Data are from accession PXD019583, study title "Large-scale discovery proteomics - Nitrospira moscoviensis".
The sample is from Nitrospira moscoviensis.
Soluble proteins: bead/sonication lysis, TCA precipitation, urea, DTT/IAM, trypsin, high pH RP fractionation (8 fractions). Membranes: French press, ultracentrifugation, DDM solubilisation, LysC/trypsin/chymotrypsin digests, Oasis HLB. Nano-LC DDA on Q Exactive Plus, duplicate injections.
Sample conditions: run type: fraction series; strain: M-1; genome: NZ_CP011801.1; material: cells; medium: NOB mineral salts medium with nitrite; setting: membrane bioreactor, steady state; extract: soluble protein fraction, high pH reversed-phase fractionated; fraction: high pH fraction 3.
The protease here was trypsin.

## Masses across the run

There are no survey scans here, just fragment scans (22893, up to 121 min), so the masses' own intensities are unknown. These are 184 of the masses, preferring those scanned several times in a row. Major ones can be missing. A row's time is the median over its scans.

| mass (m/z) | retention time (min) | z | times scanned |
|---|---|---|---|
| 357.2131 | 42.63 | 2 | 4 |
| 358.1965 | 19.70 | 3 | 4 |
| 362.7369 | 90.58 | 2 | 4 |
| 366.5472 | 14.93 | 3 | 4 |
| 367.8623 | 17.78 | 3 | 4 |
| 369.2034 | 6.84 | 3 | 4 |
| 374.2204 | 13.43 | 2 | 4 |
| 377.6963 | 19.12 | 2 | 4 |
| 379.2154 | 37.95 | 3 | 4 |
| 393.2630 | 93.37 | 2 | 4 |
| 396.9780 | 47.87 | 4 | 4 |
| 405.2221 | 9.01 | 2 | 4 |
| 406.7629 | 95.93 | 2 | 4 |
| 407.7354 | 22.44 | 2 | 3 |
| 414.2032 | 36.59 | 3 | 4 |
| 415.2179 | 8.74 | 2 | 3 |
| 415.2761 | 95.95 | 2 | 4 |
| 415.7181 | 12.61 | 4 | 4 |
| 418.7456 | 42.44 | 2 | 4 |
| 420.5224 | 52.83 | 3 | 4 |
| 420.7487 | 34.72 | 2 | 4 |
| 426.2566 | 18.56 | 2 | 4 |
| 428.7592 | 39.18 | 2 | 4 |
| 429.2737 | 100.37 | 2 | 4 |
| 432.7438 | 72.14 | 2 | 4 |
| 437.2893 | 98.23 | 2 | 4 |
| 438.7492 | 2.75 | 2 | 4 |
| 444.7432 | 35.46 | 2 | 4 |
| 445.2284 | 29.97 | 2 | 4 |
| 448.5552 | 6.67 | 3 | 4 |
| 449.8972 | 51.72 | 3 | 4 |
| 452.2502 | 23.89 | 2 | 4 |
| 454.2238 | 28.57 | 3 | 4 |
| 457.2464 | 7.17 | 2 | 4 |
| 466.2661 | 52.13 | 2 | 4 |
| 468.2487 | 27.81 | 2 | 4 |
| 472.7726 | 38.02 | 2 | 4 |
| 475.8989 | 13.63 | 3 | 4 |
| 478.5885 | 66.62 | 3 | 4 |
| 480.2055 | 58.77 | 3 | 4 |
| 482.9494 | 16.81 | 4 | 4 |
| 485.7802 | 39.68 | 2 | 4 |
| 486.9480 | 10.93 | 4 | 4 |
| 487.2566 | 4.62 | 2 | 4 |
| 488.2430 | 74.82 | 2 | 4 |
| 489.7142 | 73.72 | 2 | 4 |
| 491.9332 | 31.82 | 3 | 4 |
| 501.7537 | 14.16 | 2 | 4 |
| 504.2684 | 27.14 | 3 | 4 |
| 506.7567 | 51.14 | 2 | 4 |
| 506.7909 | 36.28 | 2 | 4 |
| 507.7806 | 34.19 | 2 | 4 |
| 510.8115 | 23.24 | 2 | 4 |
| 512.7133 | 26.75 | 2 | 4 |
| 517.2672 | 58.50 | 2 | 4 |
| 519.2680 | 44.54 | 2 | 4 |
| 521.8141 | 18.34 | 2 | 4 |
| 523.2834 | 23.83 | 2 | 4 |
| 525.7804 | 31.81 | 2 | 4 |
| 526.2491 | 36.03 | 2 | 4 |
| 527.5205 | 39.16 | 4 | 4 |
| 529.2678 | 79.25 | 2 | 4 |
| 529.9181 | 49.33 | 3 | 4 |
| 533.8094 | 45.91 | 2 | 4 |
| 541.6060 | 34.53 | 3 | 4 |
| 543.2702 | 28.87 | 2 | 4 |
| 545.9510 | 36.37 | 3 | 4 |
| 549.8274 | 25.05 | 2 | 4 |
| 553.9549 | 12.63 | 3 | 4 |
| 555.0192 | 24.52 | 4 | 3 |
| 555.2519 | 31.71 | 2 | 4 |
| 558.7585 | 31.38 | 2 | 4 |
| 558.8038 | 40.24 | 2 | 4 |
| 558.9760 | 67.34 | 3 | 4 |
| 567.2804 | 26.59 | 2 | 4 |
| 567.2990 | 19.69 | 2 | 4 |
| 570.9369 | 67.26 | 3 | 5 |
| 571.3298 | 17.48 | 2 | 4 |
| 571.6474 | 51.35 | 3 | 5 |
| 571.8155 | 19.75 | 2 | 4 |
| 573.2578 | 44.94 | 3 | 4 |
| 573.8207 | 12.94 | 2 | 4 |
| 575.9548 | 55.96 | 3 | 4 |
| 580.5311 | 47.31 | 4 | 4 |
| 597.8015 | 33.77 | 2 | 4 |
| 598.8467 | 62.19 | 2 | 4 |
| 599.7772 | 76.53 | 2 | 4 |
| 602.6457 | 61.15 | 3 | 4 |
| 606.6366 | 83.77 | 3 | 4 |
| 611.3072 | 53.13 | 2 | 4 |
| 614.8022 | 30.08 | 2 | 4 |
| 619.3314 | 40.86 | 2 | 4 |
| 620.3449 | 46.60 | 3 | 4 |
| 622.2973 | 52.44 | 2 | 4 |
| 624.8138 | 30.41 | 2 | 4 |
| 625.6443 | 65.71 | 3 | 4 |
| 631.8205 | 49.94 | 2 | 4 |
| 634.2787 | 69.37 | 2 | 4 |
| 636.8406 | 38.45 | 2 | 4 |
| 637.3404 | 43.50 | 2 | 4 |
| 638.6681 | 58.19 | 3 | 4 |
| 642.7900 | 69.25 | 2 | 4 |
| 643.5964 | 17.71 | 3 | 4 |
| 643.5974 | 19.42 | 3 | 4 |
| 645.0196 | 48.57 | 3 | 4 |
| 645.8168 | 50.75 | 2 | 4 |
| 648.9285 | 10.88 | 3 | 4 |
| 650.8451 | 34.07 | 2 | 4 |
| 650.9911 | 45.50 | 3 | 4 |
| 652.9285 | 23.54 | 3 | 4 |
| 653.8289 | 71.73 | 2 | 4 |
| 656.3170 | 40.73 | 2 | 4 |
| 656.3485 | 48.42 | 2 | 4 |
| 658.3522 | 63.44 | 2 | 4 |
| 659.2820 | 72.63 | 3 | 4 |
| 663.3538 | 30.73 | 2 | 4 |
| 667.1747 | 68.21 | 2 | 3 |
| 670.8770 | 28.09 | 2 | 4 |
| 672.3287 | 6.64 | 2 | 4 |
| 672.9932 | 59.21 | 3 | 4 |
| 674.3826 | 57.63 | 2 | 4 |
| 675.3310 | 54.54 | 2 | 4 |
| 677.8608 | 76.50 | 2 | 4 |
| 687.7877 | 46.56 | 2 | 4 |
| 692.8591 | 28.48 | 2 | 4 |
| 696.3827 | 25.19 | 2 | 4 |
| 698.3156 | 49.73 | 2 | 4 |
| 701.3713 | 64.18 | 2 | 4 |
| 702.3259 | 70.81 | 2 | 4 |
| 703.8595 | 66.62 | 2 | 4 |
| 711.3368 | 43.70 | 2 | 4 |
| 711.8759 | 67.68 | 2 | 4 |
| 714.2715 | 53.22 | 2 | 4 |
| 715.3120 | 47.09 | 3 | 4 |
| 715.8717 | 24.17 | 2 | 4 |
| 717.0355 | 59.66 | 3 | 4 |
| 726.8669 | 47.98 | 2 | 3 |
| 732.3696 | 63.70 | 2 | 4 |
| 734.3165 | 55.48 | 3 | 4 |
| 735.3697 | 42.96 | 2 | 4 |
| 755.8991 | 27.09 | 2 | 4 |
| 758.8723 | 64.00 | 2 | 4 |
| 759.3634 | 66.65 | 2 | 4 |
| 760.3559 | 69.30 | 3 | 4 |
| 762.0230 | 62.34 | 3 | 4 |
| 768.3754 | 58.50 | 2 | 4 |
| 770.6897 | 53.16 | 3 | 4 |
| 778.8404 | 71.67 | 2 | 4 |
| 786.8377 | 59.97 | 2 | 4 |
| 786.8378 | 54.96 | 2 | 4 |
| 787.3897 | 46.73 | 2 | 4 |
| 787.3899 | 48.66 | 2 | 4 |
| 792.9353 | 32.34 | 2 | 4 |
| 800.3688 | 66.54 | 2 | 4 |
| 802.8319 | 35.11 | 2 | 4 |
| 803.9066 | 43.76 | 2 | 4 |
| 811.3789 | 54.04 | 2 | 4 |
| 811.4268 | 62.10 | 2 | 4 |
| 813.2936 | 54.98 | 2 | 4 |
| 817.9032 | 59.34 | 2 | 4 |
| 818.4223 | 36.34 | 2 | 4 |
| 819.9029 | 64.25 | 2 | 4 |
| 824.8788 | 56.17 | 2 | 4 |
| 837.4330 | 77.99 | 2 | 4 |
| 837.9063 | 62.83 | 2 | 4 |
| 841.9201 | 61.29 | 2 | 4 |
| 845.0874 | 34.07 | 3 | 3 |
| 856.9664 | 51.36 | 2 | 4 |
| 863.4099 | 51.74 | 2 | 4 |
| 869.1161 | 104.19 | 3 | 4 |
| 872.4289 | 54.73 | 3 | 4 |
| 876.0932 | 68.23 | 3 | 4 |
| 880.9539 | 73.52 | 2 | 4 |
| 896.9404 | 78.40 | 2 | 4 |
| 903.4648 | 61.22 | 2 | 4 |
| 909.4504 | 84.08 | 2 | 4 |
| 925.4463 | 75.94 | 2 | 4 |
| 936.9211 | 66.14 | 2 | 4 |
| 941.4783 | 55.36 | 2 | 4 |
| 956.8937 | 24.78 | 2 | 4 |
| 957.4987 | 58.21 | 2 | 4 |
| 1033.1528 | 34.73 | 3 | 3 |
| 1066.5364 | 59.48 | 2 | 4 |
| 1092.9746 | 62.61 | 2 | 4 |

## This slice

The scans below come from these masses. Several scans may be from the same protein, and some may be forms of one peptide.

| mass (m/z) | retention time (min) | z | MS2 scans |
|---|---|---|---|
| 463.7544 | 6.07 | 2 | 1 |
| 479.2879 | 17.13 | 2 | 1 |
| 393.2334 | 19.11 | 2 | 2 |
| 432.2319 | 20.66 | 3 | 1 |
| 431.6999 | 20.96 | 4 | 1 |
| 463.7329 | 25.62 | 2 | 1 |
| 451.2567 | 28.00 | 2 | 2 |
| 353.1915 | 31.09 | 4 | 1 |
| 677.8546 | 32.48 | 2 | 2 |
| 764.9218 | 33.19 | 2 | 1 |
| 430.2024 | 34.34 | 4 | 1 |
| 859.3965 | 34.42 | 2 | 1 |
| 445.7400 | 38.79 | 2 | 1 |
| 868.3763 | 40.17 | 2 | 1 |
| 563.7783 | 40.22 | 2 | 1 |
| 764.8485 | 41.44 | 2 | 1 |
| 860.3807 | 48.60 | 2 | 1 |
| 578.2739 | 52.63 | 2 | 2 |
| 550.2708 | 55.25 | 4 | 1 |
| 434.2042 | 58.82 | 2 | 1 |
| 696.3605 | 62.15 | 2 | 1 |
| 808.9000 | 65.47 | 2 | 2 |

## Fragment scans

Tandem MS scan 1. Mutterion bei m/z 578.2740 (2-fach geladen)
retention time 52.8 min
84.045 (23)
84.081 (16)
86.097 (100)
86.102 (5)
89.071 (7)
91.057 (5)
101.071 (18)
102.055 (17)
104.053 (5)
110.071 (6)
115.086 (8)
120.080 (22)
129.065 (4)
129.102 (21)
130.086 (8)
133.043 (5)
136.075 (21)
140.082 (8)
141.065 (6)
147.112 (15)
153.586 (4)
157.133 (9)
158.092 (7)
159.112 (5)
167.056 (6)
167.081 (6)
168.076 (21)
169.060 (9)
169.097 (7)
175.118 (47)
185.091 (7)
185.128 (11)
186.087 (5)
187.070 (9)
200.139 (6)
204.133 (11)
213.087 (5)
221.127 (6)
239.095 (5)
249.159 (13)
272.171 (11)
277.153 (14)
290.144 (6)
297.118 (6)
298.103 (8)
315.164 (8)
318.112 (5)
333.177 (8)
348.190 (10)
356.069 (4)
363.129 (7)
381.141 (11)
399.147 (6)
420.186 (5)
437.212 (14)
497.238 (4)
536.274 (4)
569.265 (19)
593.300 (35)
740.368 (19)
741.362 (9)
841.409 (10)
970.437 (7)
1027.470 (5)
Matches:
* QGETFGVFDR, 99%
Peaks accounted for: y(1) 175.118, y(2) 290.144, y(3) 437.212, y(4) 536.274, y(5) 593.300, y(6) 740.368, y(7) 841.409, y(9) 1027.470, b(2) 186.087, y(3)-NH3 420.186, b(2)-H2O 168.076, b(2)-NH3 169.060, b(3)-H2O 297.118, b(3)-NH3 298.103, b(4)-NH3 399.147, a(1) 101.071, a(2) 158.092, precursor-H2O++ 569.265, imm(E-H2O) 84.045, imm(E) 102.055, imm(F) 120.080

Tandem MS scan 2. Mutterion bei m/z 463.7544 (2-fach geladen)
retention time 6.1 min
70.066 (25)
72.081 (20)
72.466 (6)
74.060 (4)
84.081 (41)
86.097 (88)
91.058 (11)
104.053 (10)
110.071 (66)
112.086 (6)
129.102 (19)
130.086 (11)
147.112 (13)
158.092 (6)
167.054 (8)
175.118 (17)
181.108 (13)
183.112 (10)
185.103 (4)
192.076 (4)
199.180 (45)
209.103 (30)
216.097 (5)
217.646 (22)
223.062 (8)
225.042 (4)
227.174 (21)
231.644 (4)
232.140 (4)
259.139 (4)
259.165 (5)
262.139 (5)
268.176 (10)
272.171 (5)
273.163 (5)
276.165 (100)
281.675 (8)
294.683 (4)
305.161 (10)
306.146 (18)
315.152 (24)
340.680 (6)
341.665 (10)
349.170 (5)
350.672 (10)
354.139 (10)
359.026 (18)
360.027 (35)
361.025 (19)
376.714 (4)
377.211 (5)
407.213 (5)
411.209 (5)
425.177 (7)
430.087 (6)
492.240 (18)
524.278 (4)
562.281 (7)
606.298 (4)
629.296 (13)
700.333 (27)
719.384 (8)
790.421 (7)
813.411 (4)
Matches:
* LLAHTDTR, 99%
Peaks accounted for: y(1) 175.118, y(2) 276.165, y(4) 492.240, y(5) 629.296, y(5)++ 315.152, y(6) 700.333, y(6)++ 350.672, y(7) 813.411, y(7)++ 407.213, b(2) 227.174, y(1)-NH3 158.092, y(2)-NH3 259.139, y(5)-H2O++ 306.146, y(6)-H2O++ 341.665, a(2) 199.180, int(AH-CO) 181.108, int(AH) 209.103, int(HTD) 354.139, int(AHTD) 425.177, imm(T) 74.060, imm(L/I) 86.097, imm(H) 110.071, imm(R-NH3) 112.086

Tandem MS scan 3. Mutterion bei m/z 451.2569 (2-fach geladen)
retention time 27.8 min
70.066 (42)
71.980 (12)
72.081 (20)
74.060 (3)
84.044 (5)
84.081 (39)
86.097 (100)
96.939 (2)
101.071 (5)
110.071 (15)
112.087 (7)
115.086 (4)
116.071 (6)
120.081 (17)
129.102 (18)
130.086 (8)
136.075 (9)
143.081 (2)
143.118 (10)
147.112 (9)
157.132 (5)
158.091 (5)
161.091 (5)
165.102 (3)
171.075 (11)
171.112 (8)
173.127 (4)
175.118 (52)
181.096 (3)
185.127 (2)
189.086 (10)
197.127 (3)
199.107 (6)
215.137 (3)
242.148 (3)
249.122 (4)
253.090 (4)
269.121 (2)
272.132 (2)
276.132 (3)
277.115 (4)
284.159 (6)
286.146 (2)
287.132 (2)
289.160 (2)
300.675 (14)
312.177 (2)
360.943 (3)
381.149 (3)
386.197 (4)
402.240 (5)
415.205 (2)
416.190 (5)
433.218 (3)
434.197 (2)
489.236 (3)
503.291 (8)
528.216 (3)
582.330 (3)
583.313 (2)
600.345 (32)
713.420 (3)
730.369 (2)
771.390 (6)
Matches:
* STLPTINR, 99%
Peaks accounted for: y(1) 175.118, y(2) 289.160, y(3) 402.240, y(4) 503.291, y(5) 600.345, y(5)++ 300.675, y(6) 713.420, b(2) 189.086, y(1)-NH3 158.091, y(2)-NH3 272.132, y(5)-H2O 582.330, y(5)-NH3 583.313, b(2)-H2O 171.075, b(3)-H2O 284.159, a(2) 161.091, int(PT-CO) 171.112, int(PT-H2O) 181.096, int(TL-H2O) 197.127, int(PT) 199.107, int(TL) 215.137, imm(P) 70.066, imm(T) 74.060, imm(L/I) 86.097, imm(R-NH3) 112.087

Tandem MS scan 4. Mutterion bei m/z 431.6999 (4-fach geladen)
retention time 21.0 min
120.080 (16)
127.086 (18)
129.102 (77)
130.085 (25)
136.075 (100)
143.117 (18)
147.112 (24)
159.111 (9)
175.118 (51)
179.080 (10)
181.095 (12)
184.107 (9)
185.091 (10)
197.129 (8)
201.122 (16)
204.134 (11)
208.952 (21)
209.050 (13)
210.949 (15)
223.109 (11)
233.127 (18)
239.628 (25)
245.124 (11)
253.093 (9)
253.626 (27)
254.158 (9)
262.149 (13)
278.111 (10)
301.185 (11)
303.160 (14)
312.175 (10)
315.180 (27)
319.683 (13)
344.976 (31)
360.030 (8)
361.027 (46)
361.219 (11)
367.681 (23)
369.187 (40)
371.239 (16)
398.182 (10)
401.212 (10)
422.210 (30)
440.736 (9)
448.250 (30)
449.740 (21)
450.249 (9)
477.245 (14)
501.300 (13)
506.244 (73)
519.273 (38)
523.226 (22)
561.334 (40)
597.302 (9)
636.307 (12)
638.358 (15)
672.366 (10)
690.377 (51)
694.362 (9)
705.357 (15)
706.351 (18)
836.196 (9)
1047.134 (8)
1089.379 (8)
Matches: no reliable match
Part of the spectrum fits: RPDHVELSVSR [z=3] - y(1) 175.118, y(2) 262.149, y(3) 361.219, b(3) 369.187, y(4) 448.250, b(4) 506.244, y(5) 561.334, y(6) 690.377

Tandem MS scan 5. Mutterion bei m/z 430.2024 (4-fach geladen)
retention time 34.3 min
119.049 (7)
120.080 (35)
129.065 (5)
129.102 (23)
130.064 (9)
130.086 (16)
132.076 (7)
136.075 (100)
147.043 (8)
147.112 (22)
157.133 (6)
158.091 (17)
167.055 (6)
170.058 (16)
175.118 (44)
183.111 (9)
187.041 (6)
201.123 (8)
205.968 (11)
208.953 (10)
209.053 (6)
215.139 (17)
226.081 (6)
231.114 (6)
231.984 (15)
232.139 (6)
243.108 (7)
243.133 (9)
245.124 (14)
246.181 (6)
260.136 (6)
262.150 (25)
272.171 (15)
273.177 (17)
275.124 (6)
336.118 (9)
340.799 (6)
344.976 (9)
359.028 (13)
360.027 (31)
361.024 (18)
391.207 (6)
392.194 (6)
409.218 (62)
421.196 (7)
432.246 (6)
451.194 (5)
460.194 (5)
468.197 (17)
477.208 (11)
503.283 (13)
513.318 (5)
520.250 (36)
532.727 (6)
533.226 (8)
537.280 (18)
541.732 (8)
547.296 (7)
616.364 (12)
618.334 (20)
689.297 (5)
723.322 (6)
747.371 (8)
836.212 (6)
Matches:
* YGDIHHETEVQFSR, 99%
Peaks accounted for: y(1) 175.118, y(2) 262.150, y(3) 409.218, y(4) 537.280, b(3) 336.118, b(6) 723.322, b(8)++ 477.208, b(9)++ 541.732, y(1)-NH3 158.091, y(2)-NH3 245.124, y(3)-H2O 391.207, y(3)-NH3 392.194, y(4)-NH3 520.250, y(4)-H2O++ 260.136, y(5)-H2O 618.334, y(6)-H2O 747.371, b(8)-H2O++ 468.197, b(9)-H2O++ 532.727, int(HH) 275.124, imm(F) 120.080, imm(Y) 136.075

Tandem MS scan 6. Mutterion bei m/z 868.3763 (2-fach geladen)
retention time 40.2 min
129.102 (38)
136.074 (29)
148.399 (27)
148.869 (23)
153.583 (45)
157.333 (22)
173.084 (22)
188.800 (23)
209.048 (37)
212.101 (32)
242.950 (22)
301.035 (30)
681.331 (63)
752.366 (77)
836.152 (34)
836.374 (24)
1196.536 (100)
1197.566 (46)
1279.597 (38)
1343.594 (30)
Matches:
* ATGYM(ox)GGGC(cam)LAGTNYAR, 90%
Peaks accounted for: y(6) 681.331, y(7) 752.366, y(12) 1196.536, y(13) 1343.594, b(3)-H2O 212.101, imm(Y) 136.074

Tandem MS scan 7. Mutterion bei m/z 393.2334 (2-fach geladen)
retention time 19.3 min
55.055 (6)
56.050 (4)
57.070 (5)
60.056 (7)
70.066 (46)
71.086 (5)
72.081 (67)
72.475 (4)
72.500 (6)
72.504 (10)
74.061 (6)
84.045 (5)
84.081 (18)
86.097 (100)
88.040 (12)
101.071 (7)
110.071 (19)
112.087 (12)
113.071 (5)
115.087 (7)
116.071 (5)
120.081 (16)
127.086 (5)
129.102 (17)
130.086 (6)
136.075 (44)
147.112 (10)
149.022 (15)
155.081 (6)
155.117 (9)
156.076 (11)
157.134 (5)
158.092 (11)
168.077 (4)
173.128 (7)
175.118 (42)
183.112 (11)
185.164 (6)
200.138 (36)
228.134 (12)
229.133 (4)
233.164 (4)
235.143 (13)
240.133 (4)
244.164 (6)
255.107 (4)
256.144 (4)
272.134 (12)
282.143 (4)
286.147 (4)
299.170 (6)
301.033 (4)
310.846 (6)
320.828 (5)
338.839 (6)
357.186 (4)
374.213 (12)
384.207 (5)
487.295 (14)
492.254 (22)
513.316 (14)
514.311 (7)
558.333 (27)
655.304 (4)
Matches:
* NLAIGAAR, 95%
Peaks accounted for: y(1) 175.118, y(4) 374.213, y(5) 487.295, y(6) 558.333, b(2) 228.134, b(3) 299.170, y(1)-NH3 158.092, y(4)-NH3 357.186, b(3)-NH3 282.143, a(2) 200.138, imm(L/I) 86.097, imm(R-NH3) 112.087

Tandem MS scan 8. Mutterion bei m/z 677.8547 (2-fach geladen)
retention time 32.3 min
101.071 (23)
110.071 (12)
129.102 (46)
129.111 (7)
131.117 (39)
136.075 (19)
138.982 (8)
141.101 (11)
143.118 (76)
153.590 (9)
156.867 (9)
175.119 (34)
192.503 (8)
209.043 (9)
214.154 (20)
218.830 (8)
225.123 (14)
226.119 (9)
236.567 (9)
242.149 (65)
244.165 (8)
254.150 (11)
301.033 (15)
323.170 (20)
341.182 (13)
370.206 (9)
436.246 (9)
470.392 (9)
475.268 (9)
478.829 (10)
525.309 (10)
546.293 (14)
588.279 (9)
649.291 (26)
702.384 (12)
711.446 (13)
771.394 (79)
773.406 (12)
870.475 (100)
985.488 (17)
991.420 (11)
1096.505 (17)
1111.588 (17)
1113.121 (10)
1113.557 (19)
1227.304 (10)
Matches:
* IQQDPAGVAAATGR, 99%
Peaks accounted for: y(1) 175.119, y(6) 546.293, y(8) 702.384, y(10) 870.475, y(12) 1113.557, b(2) 242.149, b(3) 370.206, b(2)-NH3 225.123, a(2) 214.154, int(PAG) 226.119, imm(Q) 101.071

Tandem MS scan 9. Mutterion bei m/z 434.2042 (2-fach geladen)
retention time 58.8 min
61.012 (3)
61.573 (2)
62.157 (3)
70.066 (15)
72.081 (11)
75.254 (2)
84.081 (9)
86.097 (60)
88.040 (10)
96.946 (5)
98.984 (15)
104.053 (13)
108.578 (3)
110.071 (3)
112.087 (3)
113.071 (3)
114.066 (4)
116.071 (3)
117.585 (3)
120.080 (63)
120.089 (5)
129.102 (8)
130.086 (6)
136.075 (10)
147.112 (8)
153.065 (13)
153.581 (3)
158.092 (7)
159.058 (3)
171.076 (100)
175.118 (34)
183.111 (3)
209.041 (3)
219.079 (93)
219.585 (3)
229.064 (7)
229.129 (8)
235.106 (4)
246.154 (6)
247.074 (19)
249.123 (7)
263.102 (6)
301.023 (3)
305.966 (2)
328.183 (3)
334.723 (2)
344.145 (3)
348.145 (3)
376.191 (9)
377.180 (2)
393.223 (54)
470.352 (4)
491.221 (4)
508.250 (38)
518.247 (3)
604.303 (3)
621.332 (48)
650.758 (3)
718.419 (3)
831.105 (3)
Matches:
* DMLDFAR, 99%
Peaks accounted for: y(1) 175.118, y(2) 246.154, y(3) 393.223, y(4) 508.250, y(5) 621.332, b(2) 247.074, y(1)-NH3 158.092, y(2)-NH3 229.129, y(4)-NH3 491.221, y(5)-NH3 604.303, b(2)-H2O 229.064, a(1) 88.040, a(2) 219.079, int(DF-CO) 235.106, int(DF) 263.102, imm(L/I) 86.097, imm(M) 104.053, imm(R-NH3) 112.087, imm(F) 120.080

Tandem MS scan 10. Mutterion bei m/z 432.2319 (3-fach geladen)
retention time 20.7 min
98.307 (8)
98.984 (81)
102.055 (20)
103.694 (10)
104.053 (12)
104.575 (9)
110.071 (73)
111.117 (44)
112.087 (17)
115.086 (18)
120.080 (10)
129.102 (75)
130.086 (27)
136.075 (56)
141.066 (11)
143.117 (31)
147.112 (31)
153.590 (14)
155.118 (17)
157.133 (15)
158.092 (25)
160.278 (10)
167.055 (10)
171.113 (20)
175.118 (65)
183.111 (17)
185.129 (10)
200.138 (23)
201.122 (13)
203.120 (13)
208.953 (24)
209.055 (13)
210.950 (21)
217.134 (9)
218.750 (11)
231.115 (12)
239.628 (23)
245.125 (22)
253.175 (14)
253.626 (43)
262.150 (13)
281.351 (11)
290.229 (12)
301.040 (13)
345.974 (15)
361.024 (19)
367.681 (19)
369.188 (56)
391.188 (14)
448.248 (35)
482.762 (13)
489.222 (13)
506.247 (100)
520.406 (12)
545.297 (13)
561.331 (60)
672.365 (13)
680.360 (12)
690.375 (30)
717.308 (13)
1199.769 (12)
Matches:
* RPDHVELSVSR, 99%
Peaks accounted for: y(1) 175.118, y(2) 262.150, y(4) 448.248, y(5) 561.331, y(6) 690.375, b(3) 369.188, b(4) 506.247, b(4)++ 253.626, b(6)++ 367.681, y(1)-NH3 158.092, y(2)-NH3 245.125, y(6)-H2O 672.365, b(4)-NH3 489.222, imm(E) 102.055, imm(H) 110.071, imm(R-NH3) 112.087

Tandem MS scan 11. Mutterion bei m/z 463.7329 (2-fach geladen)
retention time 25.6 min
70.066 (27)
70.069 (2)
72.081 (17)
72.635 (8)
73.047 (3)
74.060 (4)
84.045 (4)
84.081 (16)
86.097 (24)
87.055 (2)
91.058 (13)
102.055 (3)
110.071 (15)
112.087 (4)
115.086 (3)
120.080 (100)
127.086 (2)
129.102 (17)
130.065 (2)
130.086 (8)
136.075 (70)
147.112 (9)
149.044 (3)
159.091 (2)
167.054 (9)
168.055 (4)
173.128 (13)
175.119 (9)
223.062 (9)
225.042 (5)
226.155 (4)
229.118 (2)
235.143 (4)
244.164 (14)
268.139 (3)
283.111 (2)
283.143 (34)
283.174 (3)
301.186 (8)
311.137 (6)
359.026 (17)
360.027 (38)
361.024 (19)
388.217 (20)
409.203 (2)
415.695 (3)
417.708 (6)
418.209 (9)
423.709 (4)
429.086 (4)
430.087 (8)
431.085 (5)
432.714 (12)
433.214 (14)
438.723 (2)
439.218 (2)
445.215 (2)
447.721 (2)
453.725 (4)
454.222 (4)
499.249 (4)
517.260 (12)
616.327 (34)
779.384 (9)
Matches:
* FYVESGPK, 99%
Peaks accounted for: y(1) 147.112, y(2) 244.164, y(3) 301.186, y(4) 388.217, y(5) 517.260, y(6) 616.327, y(7) 779.384, b(2) 311.137, y(1)-H2O 129.102, y(1)-NH3 130.086, y(2)-H2O 226.155, y(3)-H2O 283.174, y(5)-H2O 499.249, a(2) 283.143, int(VE) 229.118, imm(P) 70.066, imm(V) 72.081, imm(E-H2O) 84.045, imm(K-NH3) 84.081, imm(E) 102.055, imm(F) 120.080, imm(Y) 136.075

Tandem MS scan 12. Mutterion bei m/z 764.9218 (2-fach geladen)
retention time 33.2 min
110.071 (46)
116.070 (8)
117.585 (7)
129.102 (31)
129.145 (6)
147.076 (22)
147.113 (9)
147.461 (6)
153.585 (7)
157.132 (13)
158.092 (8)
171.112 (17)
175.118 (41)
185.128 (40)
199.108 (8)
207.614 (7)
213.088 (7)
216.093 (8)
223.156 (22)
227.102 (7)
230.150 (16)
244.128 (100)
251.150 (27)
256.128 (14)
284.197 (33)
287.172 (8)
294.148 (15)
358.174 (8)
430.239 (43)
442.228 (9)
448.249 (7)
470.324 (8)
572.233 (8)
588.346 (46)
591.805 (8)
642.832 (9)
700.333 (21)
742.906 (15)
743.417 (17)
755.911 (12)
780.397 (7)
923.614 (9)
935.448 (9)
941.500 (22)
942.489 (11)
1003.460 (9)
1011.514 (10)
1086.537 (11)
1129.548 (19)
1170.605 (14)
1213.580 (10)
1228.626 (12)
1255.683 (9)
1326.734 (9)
Matches:
* IAVVTADRDTQIAR, 90%
Peaks accounted for: y(1) 175.118, y(5) 588.346, y(7)++ 430.239, b(2) 185.128, b(3) 284.197, b(9) 941.500, b(11) 1170.605, y(1)-NH3 158.092, y(10)-NH3 1129.548, y(11)-NH3 1228.626, a(2) 157.132, precursor-H2O++ 755.911

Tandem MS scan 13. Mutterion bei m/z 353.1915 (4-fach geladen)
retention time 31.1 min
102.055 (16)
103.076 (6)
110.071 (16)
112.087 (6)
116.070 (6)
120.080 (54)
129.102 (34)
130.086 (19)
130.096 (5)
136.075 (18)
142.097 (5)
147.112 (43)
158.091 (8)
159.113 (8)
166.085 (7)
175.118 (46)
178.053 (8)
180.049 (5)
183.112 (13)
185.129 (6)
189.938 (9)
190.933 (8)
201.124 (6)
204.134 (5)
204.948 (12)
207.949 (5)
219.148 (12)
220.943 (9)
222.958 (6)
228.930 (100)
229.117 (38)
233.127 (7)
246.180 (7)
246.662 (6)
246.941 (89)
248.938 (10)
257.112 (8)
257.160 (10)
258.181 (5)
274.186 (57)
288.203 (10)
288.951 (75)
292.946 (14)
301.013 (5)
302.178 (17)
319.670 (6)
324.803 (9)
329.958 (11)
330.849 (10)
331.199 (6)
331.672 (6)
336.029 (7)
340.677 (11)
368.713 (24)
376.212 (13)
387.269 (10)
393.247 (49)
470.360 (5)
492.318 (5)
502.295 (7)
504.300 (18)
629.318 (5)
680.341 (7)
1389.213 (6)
Matches:
* IGHRDTVEDLVR, 90%
Peaks accounted for: y(1) 175.118, y(2) 274.186, y(3) 387.269, y(4) 502.295, b(6) 680.341, b(6)++ 340.677, y(1)-NH3 158.091, y(2)-NH3 257.160, b(6)-H2O++ 331.672, imm(E) 102.055, imm(H) 110.071, imm(R-NH3) 112.087

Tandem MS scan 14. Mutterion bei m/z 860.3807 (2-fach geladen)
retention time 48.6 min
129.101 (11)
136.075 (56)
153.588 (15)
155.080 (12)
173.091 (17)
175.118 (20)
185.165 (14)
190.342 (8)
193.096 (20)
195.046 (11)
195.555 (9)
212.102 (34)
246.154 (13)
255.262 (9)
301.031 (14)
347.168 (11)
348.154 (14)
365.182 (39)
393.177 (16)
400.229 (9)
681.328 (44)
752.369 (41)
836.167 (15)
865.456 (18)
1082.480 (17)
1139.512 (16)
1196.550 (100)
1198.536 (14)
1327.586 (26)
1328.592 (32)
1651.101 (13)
Compared with scan 6, this peptide measures about 15.99 Da lighter. Shared peaks include that scan's y(6), y(7) and y(12). Shifted by that mass: that scan's y(13) to 1327.586.
Matches:
* ATGYMGGGC(cam)LAGTNYAR, 99%
Peaks accounted for: y(1) 175.118, y(2) 246.154, y(6) 681.328, y(7) 752.369, y(8) 865.456, y(11) 1139.512, y(12) 1196.550, y(13) 1327.586, b(2) 173.091, b(4) 393.177, b(2)-H2O 155.080, b(3)-H2O 212.102, a(4) 365.182, imm(Y) 136.075, y(13) isotope 1328.592

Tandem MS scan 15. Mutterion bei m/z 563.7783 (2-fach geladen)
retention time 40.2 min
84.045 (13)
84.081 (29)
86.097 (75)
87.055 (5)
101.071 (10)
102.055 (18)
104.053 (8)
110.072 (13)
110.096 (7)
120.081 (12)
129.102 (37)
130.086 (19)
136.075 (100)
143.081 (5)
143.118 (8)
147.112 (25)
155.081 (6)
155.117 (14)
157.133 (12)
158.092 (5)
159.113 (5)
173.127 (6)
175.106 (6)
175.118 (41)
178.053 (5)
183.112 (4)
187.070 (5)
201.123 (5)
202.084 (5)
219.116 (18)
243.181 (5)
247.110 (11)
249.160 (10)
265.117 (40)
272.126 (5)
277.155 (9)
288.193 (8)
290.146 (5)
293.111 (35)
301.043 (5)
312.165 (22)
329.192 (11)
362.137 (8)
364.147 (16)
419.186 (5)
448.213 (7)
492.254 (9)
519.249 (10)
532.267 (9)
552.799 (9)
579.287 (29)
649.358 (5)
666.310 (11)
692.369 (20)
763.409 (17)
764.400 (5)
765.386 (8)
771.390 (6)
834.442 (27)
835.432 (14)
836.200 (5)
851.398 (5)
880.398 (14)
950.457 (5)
Matches:
* YEAAISYPGR, 99%
Peaks accounted for: y(1) 175.118, y(3) 329.192, y(4) 492.254, y(5) 579.287, y(5)++ 290.146, y(6) 692.369, y(7) 763.409, y(8) 834.442, b(2) 293.111, b(3) 364.147, y(1)-NH3 158.092, y(3)-NH3 312.165, a(2) 265.117, int(AA) 143.081, int(PG) 155.081, int(IS-CO) 173.127, int(IS-H2O) 183.112, int(IS) 201.123, imm(E-H2O) 84.045, imm(L/I) 86.097, imm(E) 102.055, imm(Y) 136.075

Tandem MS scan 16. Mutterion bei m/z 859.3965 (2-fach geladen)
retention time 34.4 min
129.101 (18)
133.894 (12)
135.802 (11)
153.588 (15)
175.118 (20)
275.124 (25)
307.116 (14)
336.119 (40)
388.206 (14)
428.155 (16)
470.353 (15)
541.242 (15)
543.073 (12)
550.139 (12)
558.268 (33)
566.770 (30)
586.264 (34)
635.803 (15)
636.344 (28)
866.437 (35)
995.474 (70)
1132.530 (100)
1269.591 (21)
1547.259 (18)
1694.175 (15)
Matches:
* YGDIHHETEVQFSR, 99%
Peaks accounted for: y(1) 175.118, y(5) 636.344, y(7) 866.437, y(8) 995.474, y(9) 1132.530, y(9)++ 566.770, y(10) 1269.591, b(3) 336.119, b(5) 586.264, a(5) 558.268, int(HH) 275.124, int(IHH) 388.206

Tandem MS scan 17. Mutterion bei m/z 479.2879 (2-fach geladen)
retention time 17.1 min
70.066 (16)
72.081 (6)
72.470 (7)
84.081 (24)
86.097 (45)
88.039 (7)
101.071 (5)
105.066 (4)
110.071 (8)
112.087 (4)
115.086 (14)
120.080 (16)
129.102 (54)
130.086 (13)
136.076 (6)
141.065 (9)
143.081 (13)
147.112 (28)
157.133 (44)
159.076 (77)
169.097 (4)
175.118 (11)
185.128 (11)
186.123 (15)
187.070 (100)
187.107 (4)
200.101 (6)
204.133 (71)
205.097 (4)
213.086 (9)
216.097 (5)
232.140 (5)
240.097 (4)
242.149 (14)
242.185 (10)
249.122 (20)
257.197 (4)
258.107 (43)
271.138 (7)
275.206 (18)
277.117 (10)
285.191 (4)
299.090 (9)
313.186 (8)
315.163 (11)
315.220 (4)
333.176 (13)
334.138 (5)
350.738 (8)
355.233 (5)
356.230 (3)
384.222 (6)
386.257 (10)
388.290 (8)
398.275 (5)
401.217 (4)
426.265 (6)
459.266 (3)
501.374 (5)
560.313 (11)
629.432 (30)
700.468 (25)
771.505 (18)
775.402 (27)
Matches:
* DAAAGALLKK, 99%
Peaks accounted for: y(1) 147.112, y(2) 275.206, y(3) 388.290, y(4) 501.374, y(6) 629.432, y(6)++ 315.220, y(7) 700.468, y(7)++ 350.738, y(8) 771.505, y(8)++ 386.257, b(2) 187.070, b(3) 258.107, y(1)-H2O 129.102, y(1)-NH3 130.086, y(2)-H2O 257.197, b(3)-H2O 240.097, a(1) 88.039, a(2) 159.076, int(AA-CO) 115.086, int(AA) 143.081, int(AL-CO) 157.133, int(AL) 185.128, int(AAG) 200.101, int(GAL) 242.149, int(LK) 242.185, int(AAAG) 271.138, int(AGAL) 313.186, int(GALL) 355.233, imm(K-NH3) 84.081, imm(L/I) 86.097

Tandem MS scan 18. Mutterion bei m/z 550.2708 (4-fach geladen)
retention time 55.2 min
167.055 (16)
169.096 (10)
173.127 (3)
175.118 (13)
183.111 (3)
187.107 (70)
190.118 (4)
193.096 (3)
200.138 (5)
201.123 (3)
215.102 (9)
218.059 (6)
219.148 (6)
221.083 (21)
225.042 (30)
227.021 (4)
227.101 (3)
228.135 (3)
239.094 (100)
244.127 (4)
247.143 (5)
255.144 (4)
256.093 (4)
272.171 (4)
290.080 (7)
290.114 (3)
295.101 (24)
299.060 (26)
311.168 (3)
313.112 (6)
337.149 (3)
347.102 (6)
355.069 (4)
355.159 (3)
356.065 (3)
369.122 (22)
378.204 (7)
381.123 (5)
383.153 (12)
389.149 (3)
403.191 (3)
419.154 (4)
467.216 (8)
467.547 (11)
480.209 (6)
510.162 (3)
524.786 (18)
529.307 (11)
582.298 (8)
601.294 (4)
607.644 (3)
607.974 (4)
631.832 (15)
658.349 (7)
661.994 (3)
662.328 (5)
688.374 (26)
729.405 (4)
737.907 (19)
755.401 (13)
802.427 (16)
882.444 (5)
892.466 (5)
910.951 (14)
Matches:
* DVYGC(cam)EVLVDRHPESGLPR, 99%
Peaks accounted for: y(1) 175.118, y(2) 272.171, y(5) 529.307, y(6) 658.349, y(7) 755.401, y(7)++ 378.204, y(8) 892.466, y(9)++ 524.786, y(10)++ 582.298, y(11)++ 631.832, y(12)++ 688.374, y(13)++ 737.907, y(14)++ 802.427, y(15)++ 882.444, y(16)++ 910.951, y(16)+++ 607.644, y(17)+++ 661.994, b(2) 215.102, y(2)-NH3 255.144, a(2) 187.107, int(GC(cam)E) 347.102, int(YGC(cam)) 381.123, int(C(cam)EV) 389.149, int(YGC(cam)E) 510.162, y(16)+++ isotope 607.974, y(17)+++ isotope 662.328

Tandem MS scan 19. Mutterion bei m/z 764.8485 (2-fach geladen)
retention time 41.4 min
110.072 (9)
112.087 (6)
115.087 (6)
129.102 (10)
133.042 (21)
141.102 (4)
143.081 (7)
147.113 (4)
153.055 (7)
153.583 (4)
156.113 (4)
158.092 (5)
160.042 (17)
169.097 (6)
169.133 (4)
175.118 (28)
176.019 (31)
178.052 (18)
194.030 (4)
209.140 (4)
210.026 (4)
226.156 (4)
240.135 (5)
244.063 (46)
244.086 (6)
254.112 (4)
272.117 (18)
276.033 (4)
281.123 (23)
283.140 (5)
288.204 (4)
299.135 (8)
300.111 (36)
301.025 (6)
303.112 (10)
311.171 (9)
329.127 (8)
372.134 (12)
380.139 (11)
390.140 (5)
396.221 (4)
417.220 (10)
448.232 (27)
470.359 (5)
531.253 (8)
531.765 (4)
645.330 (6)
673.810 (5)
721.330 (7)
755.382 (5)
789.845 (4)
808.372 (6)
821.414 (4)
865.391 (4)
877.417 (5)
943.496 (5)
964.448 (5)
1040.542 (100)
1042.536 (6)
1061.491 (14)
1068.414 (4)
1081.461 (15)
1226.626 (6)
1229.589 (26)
Matches:
* C(pyrocam)RPAPSGVGTDC(cam)LR, 75%
Peaks accounted for: y(1) 175.118, y(2) 288.204, y(3) 448.232, y(6) 721.330, y(8) 877.417, y(9) 964.448, y(10) 1061.491, y(10)++ 531.253, y(12) 1229.589, b(2) 300.111, b(8) 808.372, b(9) 865.391, b(11) 1081.461, y(1)-NH3 158.092, b(3)-NH3 380.139, a(2) 272.117, imm(R-NH3) 112.087, imm(C(cam)) 133.042

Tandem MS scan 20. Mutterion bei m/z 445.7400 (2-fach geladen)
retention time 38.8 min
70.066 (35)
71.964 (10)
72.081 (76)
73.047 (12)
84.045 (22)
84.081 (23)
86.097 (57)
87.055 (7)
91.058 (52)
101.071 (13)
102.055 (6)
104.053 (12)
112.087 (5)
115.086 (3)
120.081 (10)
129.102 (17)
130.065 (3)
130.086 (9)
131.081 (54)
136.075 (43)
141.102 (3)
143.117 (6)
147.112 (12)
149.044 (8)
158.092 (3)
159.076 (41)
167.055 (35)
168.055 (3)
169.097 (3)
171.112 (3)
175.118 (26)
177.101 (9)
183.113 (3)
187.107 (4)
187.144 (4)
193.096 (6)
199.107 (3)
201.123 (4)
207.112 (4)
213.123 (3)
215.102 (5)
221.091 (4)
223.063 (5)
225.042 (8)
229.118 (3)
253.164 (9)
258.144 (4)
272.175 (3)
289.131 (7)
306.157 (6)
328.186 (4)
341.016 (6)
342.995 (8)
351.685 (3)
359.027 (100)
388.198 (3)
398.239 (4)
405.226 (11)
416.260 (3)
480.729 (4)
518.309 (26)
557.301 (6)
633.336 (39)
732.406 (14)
Matches:
* SAVDIVMR, 99%
Peaks accounted for: y(1) 175.118, y(2) 306.157, y(3) 405.226, y(4) 518.309, y(5) 633.336, y(6) 732.406, b(2) 159.076, b(3) 258.144, y(1)-NH3 158.092, y(2)-NH3 289.131, y(3)-NH3 388.198, a(2) 131.081, int(AV-CO) 143.117, int(AV) 171.112, int(VD-CO) 187.107, int(DI-CO) 201.123, int(VD) 215.102, int(DI) 229.118, int(VDI) 328.186, imm(V) 72.081, imm(L/I) 86.097, imm(M) 104.053, imm(R-NH3) 112.087

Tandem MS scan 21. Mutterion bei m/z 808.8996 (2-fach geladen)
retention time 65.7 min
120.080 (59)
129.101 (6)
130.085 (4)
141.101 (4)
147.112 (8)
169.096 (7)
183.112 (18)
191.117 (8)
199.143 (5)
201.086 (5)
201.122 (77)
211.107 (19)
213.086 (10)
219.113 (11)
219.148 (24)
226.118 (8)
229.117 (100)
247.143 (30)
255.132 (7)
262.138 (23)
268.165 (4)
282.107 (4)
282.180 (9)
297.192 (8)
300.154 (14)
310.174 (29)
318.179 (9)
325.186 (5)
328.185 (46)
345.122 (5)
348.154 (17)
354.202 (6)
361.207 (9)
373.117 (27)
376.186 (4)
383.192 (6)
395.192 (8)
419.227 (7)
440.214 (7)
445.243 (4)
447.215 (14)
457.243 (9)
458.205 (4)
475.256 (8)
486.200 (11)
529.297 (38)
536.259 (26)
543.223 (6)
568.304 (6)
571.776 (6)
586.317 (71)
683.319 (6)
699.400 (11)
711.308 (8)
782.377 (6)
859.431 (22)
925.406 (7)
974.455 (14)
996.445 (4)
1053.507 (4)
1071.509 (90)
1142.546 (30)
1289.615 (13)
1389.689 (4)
Matches:
* EVVFAPDC(cam)IGPAVDK, 99%
Peaks accounted for: y(1) 147.112, y(2) 262.138, y(3) 361.207, y(5) 529.297, y(6) 586.317, y(7) 699.400, y(8) 859.431, y(9) 974.455, y(10) 1071.509, y(10)++ 536.259, y(11) 1142.546, y(11)++ 571.776, y(12) 1289.615, b(2) 229.117, b(3) 328.185, b(4) 475.256, y(1)-H2O 129.101, y(1)-NH3 130.085, y(6)-H2O 568.304, y(10)-H2O 1053.507, b(2)-H2O 211.107, b(3)-H2O 310.174, b(4)-H2O 457.243, a(2) 201.122, int(AP-CO) 141.101, int(AP) 169.096, int(FA-CO) 191.117, int(VV) 199.143, int(PD) 213.086, int(FA) 219.113, int(VF-CO) 219.148, int(GPA) 226.118, int(VF) 247.143, int(IGP) 268.165, int(VFA) 318.179, int(GPAV) 325.186, int(PDC(cam)) 373.117, int(PAVD) 383.192, int(PDC(cam)I) 486.200, int(PDC(cam)IG) 543.223, imm(F) 120.080

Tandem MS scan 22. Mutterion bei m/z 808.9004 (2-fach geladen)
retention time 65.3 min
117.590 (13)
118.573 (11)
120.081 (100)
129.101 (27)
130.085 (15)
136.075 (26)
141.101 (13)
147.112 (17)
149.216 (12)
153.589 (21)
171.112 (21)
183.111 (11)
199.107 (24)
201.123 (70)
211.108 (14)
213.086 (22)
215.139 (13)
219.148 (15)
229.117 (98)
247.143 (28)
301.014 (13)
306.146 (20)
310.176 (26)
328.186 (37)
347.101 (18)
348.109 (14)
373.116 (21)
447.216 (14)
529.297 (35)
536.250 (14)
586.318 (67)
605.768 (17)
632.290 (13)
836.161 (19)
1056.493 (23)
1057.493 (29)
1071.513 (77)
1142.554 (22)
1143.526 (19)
Same precursor as scan 21 and at about the same time. Recurring here: that scan's b(2), b(3), y(1), y(5), y(6), y(10) and y(11).
Matches:
* EVVFAPDC(cam)IGPAVDK, 99%
Peaks accounted for: y(1) 147.112, y(5) 529.297, y(6) 586.318, y(10) 1071.513, y(11) 1142.554, b(2) 229.117, b(3) 328.186, y(1)-H2O 129.101, y(1)-NH3 130.085, b(2)-H2O 211.108, b(3)-H2O 310.176, a(2) 201.123, int(IG) 171.112, int(PD) 213.086, int(VF-CO) 219.148, int(VF) 247.143, int(PDC(cam)) 373.116, imm(F) 120.081

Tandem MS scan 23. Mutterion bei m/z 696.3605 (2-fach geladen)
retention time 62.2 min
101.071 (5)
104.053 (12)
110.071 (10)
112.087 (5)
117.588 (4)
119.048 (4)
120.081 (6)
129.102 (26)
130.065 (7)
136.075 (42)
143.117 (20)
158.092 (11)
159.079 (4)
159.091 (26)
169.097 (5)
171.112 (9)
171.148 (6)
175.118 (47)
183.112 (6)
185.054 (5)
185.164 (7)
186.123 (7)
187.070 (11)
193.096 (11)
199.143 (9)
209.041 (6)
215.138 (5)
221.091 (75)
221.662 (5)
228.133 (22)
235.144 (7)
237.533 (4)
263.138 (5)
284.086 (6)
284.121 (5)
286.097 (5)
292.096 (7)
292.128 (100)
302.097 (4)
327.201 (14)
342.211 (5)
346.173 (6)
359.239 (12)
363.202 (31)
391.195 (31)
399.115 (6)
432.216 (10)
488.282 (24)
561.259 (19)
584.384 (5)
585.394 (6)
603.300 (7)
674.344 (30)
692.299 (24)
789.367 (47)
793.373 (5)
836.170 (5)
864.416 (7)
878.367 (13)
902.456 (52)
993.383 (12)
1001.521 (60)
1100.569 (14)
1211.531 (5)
Matches:
* YGAVVIDADELAR, 99%
Peaks accounted for: y(1) 175.118, y(3) 359.239, y(4) 488.282, y(6) 674.344, y(7) 789.367, y(8) 902.456, y(9) 1001.521, b(2) 221.091, b(3) 292.128, b(4) 391.195, y(1)-NH3 158.092, y(3)-NH3 342.211, a(2) 193.096, a(4) 363.202, int(AV-CO) 143.117, int(AV) 171.112, int(VV-CO) 171.148, int(DA) 187.070, int(VV) 199.143, int(GAV) 228.133, int(DAD) 302.097, int(GAVV) 327.201, imm(R-NH3) 112.087, imm(Y) 136.075

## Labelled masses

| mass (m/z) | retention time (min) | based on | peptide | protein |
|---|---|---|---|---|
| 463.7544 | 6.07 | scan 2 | LLAHTDTR | glyQ |
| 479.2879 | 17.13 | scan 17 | DAAAGALLKK | pgk |
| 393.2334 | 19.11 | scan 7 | NLAIGAAR | Putative Amylo-alpha-1,6-glucosidase (A0A0K2GEB6) |
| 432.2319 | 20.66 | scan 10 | RPDHVELSVSR | Putative Amylo-alpha-1,6-glucosidase (A0A0K2GEB6) |
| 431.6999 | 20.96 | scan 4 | unassigned | - |
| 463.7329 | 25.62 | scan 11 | FYVESGPK | Putative Patatin-like phospholipase (A0A0K2GER8) |
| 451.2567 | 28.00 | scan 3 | STLPTINR | pgk |
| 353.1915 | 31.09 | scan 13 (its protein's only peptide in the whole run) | IGHRDTVEDLVR | purU (rests on one peptide) |
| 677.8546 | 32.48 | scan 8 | IQQDPAGVAAATGR | rlp |
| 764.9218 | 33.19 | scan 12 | IAVVTADRDTQIAR | coaE |
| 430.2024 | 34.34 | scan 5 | YGDIHHETEVQFSR | glyQ |
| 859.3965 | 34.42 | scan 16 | YGDIHHETEVQFSR | glyQ |
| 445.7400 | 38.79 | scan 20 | SAVDIVMR | Putative Patatin-like phospholipase (A0A0K2GER8) |
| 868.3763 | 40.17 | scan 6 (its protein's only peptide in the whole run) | ATGYM(ox)GGGC(cam)LAGTNYAR | Putative Radical SAM superfamily protein, Coenzyme PQQ synthesis protein E (A0A0K2G7K8) (rests on one peptide) |
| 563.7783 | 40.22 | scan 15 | YEAAISYPGR | rlp |
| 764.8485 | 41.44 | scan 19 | C(pyrocam)RPAPSGVGTDC(cam)LR (uncertain) | Putative Amylo-alpha-1,6-glucosidase (A0A0K2GEB6), if the peptide is right |
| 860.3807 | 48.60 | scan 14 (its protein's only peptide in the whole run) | ATGYMGGGC(cam)LAGTNYAR | Putative Radical SAM superfamily protein, Coenzyme PQQ synthesis protein E (A0A0K2G7K8) (rests on one peptide) |
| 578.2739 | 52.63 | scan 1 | QGETFGVFDR | Putative Amylo-alpha-1,6-glucosidase (A0A0K2GEB6) |
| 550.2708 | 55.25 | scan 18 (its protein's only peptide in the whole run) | DVYGC(cam)EVLVDRHPESGLPR | hmuV (rests on one peptide) |
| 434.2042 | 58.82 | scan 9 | DMLDFAR | pgk |
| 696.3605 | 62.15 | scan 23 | YGAVVIDADELAR | coaE |
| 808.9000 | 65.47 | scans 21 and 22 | EVVFAPDC(cam)IGPAVDK | pgk |

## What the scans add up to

- Scans 1, 7 and 10: 3 peptides of Putative Amylo-alpha-1,6-glucosidase (NITMOv2_2514, A0A0K2GEB6). These scans cover residues 29-38, 686-693 and 701-711 of its 722 residues. Scan 19 may belong here too.
- Scans 2, 5 and 16: 2 peptides of Glycine--tRNA ligase alpha subunit (glyQ, A0A0K2GF60). These scans cover residues 185-198 and 223-230 of its 307 residues.
- Scans 3, 9, 17, 21 and 22: 4 peptides of Phosphoglycerate kinase (pgk, A0A0K2G913). These scans cover residues 42-49, 90-104, 168-177 and 245-251 of its 399 residues.
- Scans 8 and 15: 2 peptides of Ribulose bisphosphate carboxylase-like protein (RuBisCO type IV-like protein) (rlp, A0A0K2G8H0). These scans cover residues 77-86 and 365-378 of its 388 residues.
- Scans 11 and 20: 2 peptides of Putative Patatin-like phospholipase (NITMOv2_3043, A0A0K2GER8). These scans cover residues 71-78 and 236-243 of its 316 residues.
- Scans 12 and 23: 2 peptides of Dephospho-CoA kinase (coaE, A0A0K2G924). These scans cover residues 24-36 and 130-143 of its 199 residues.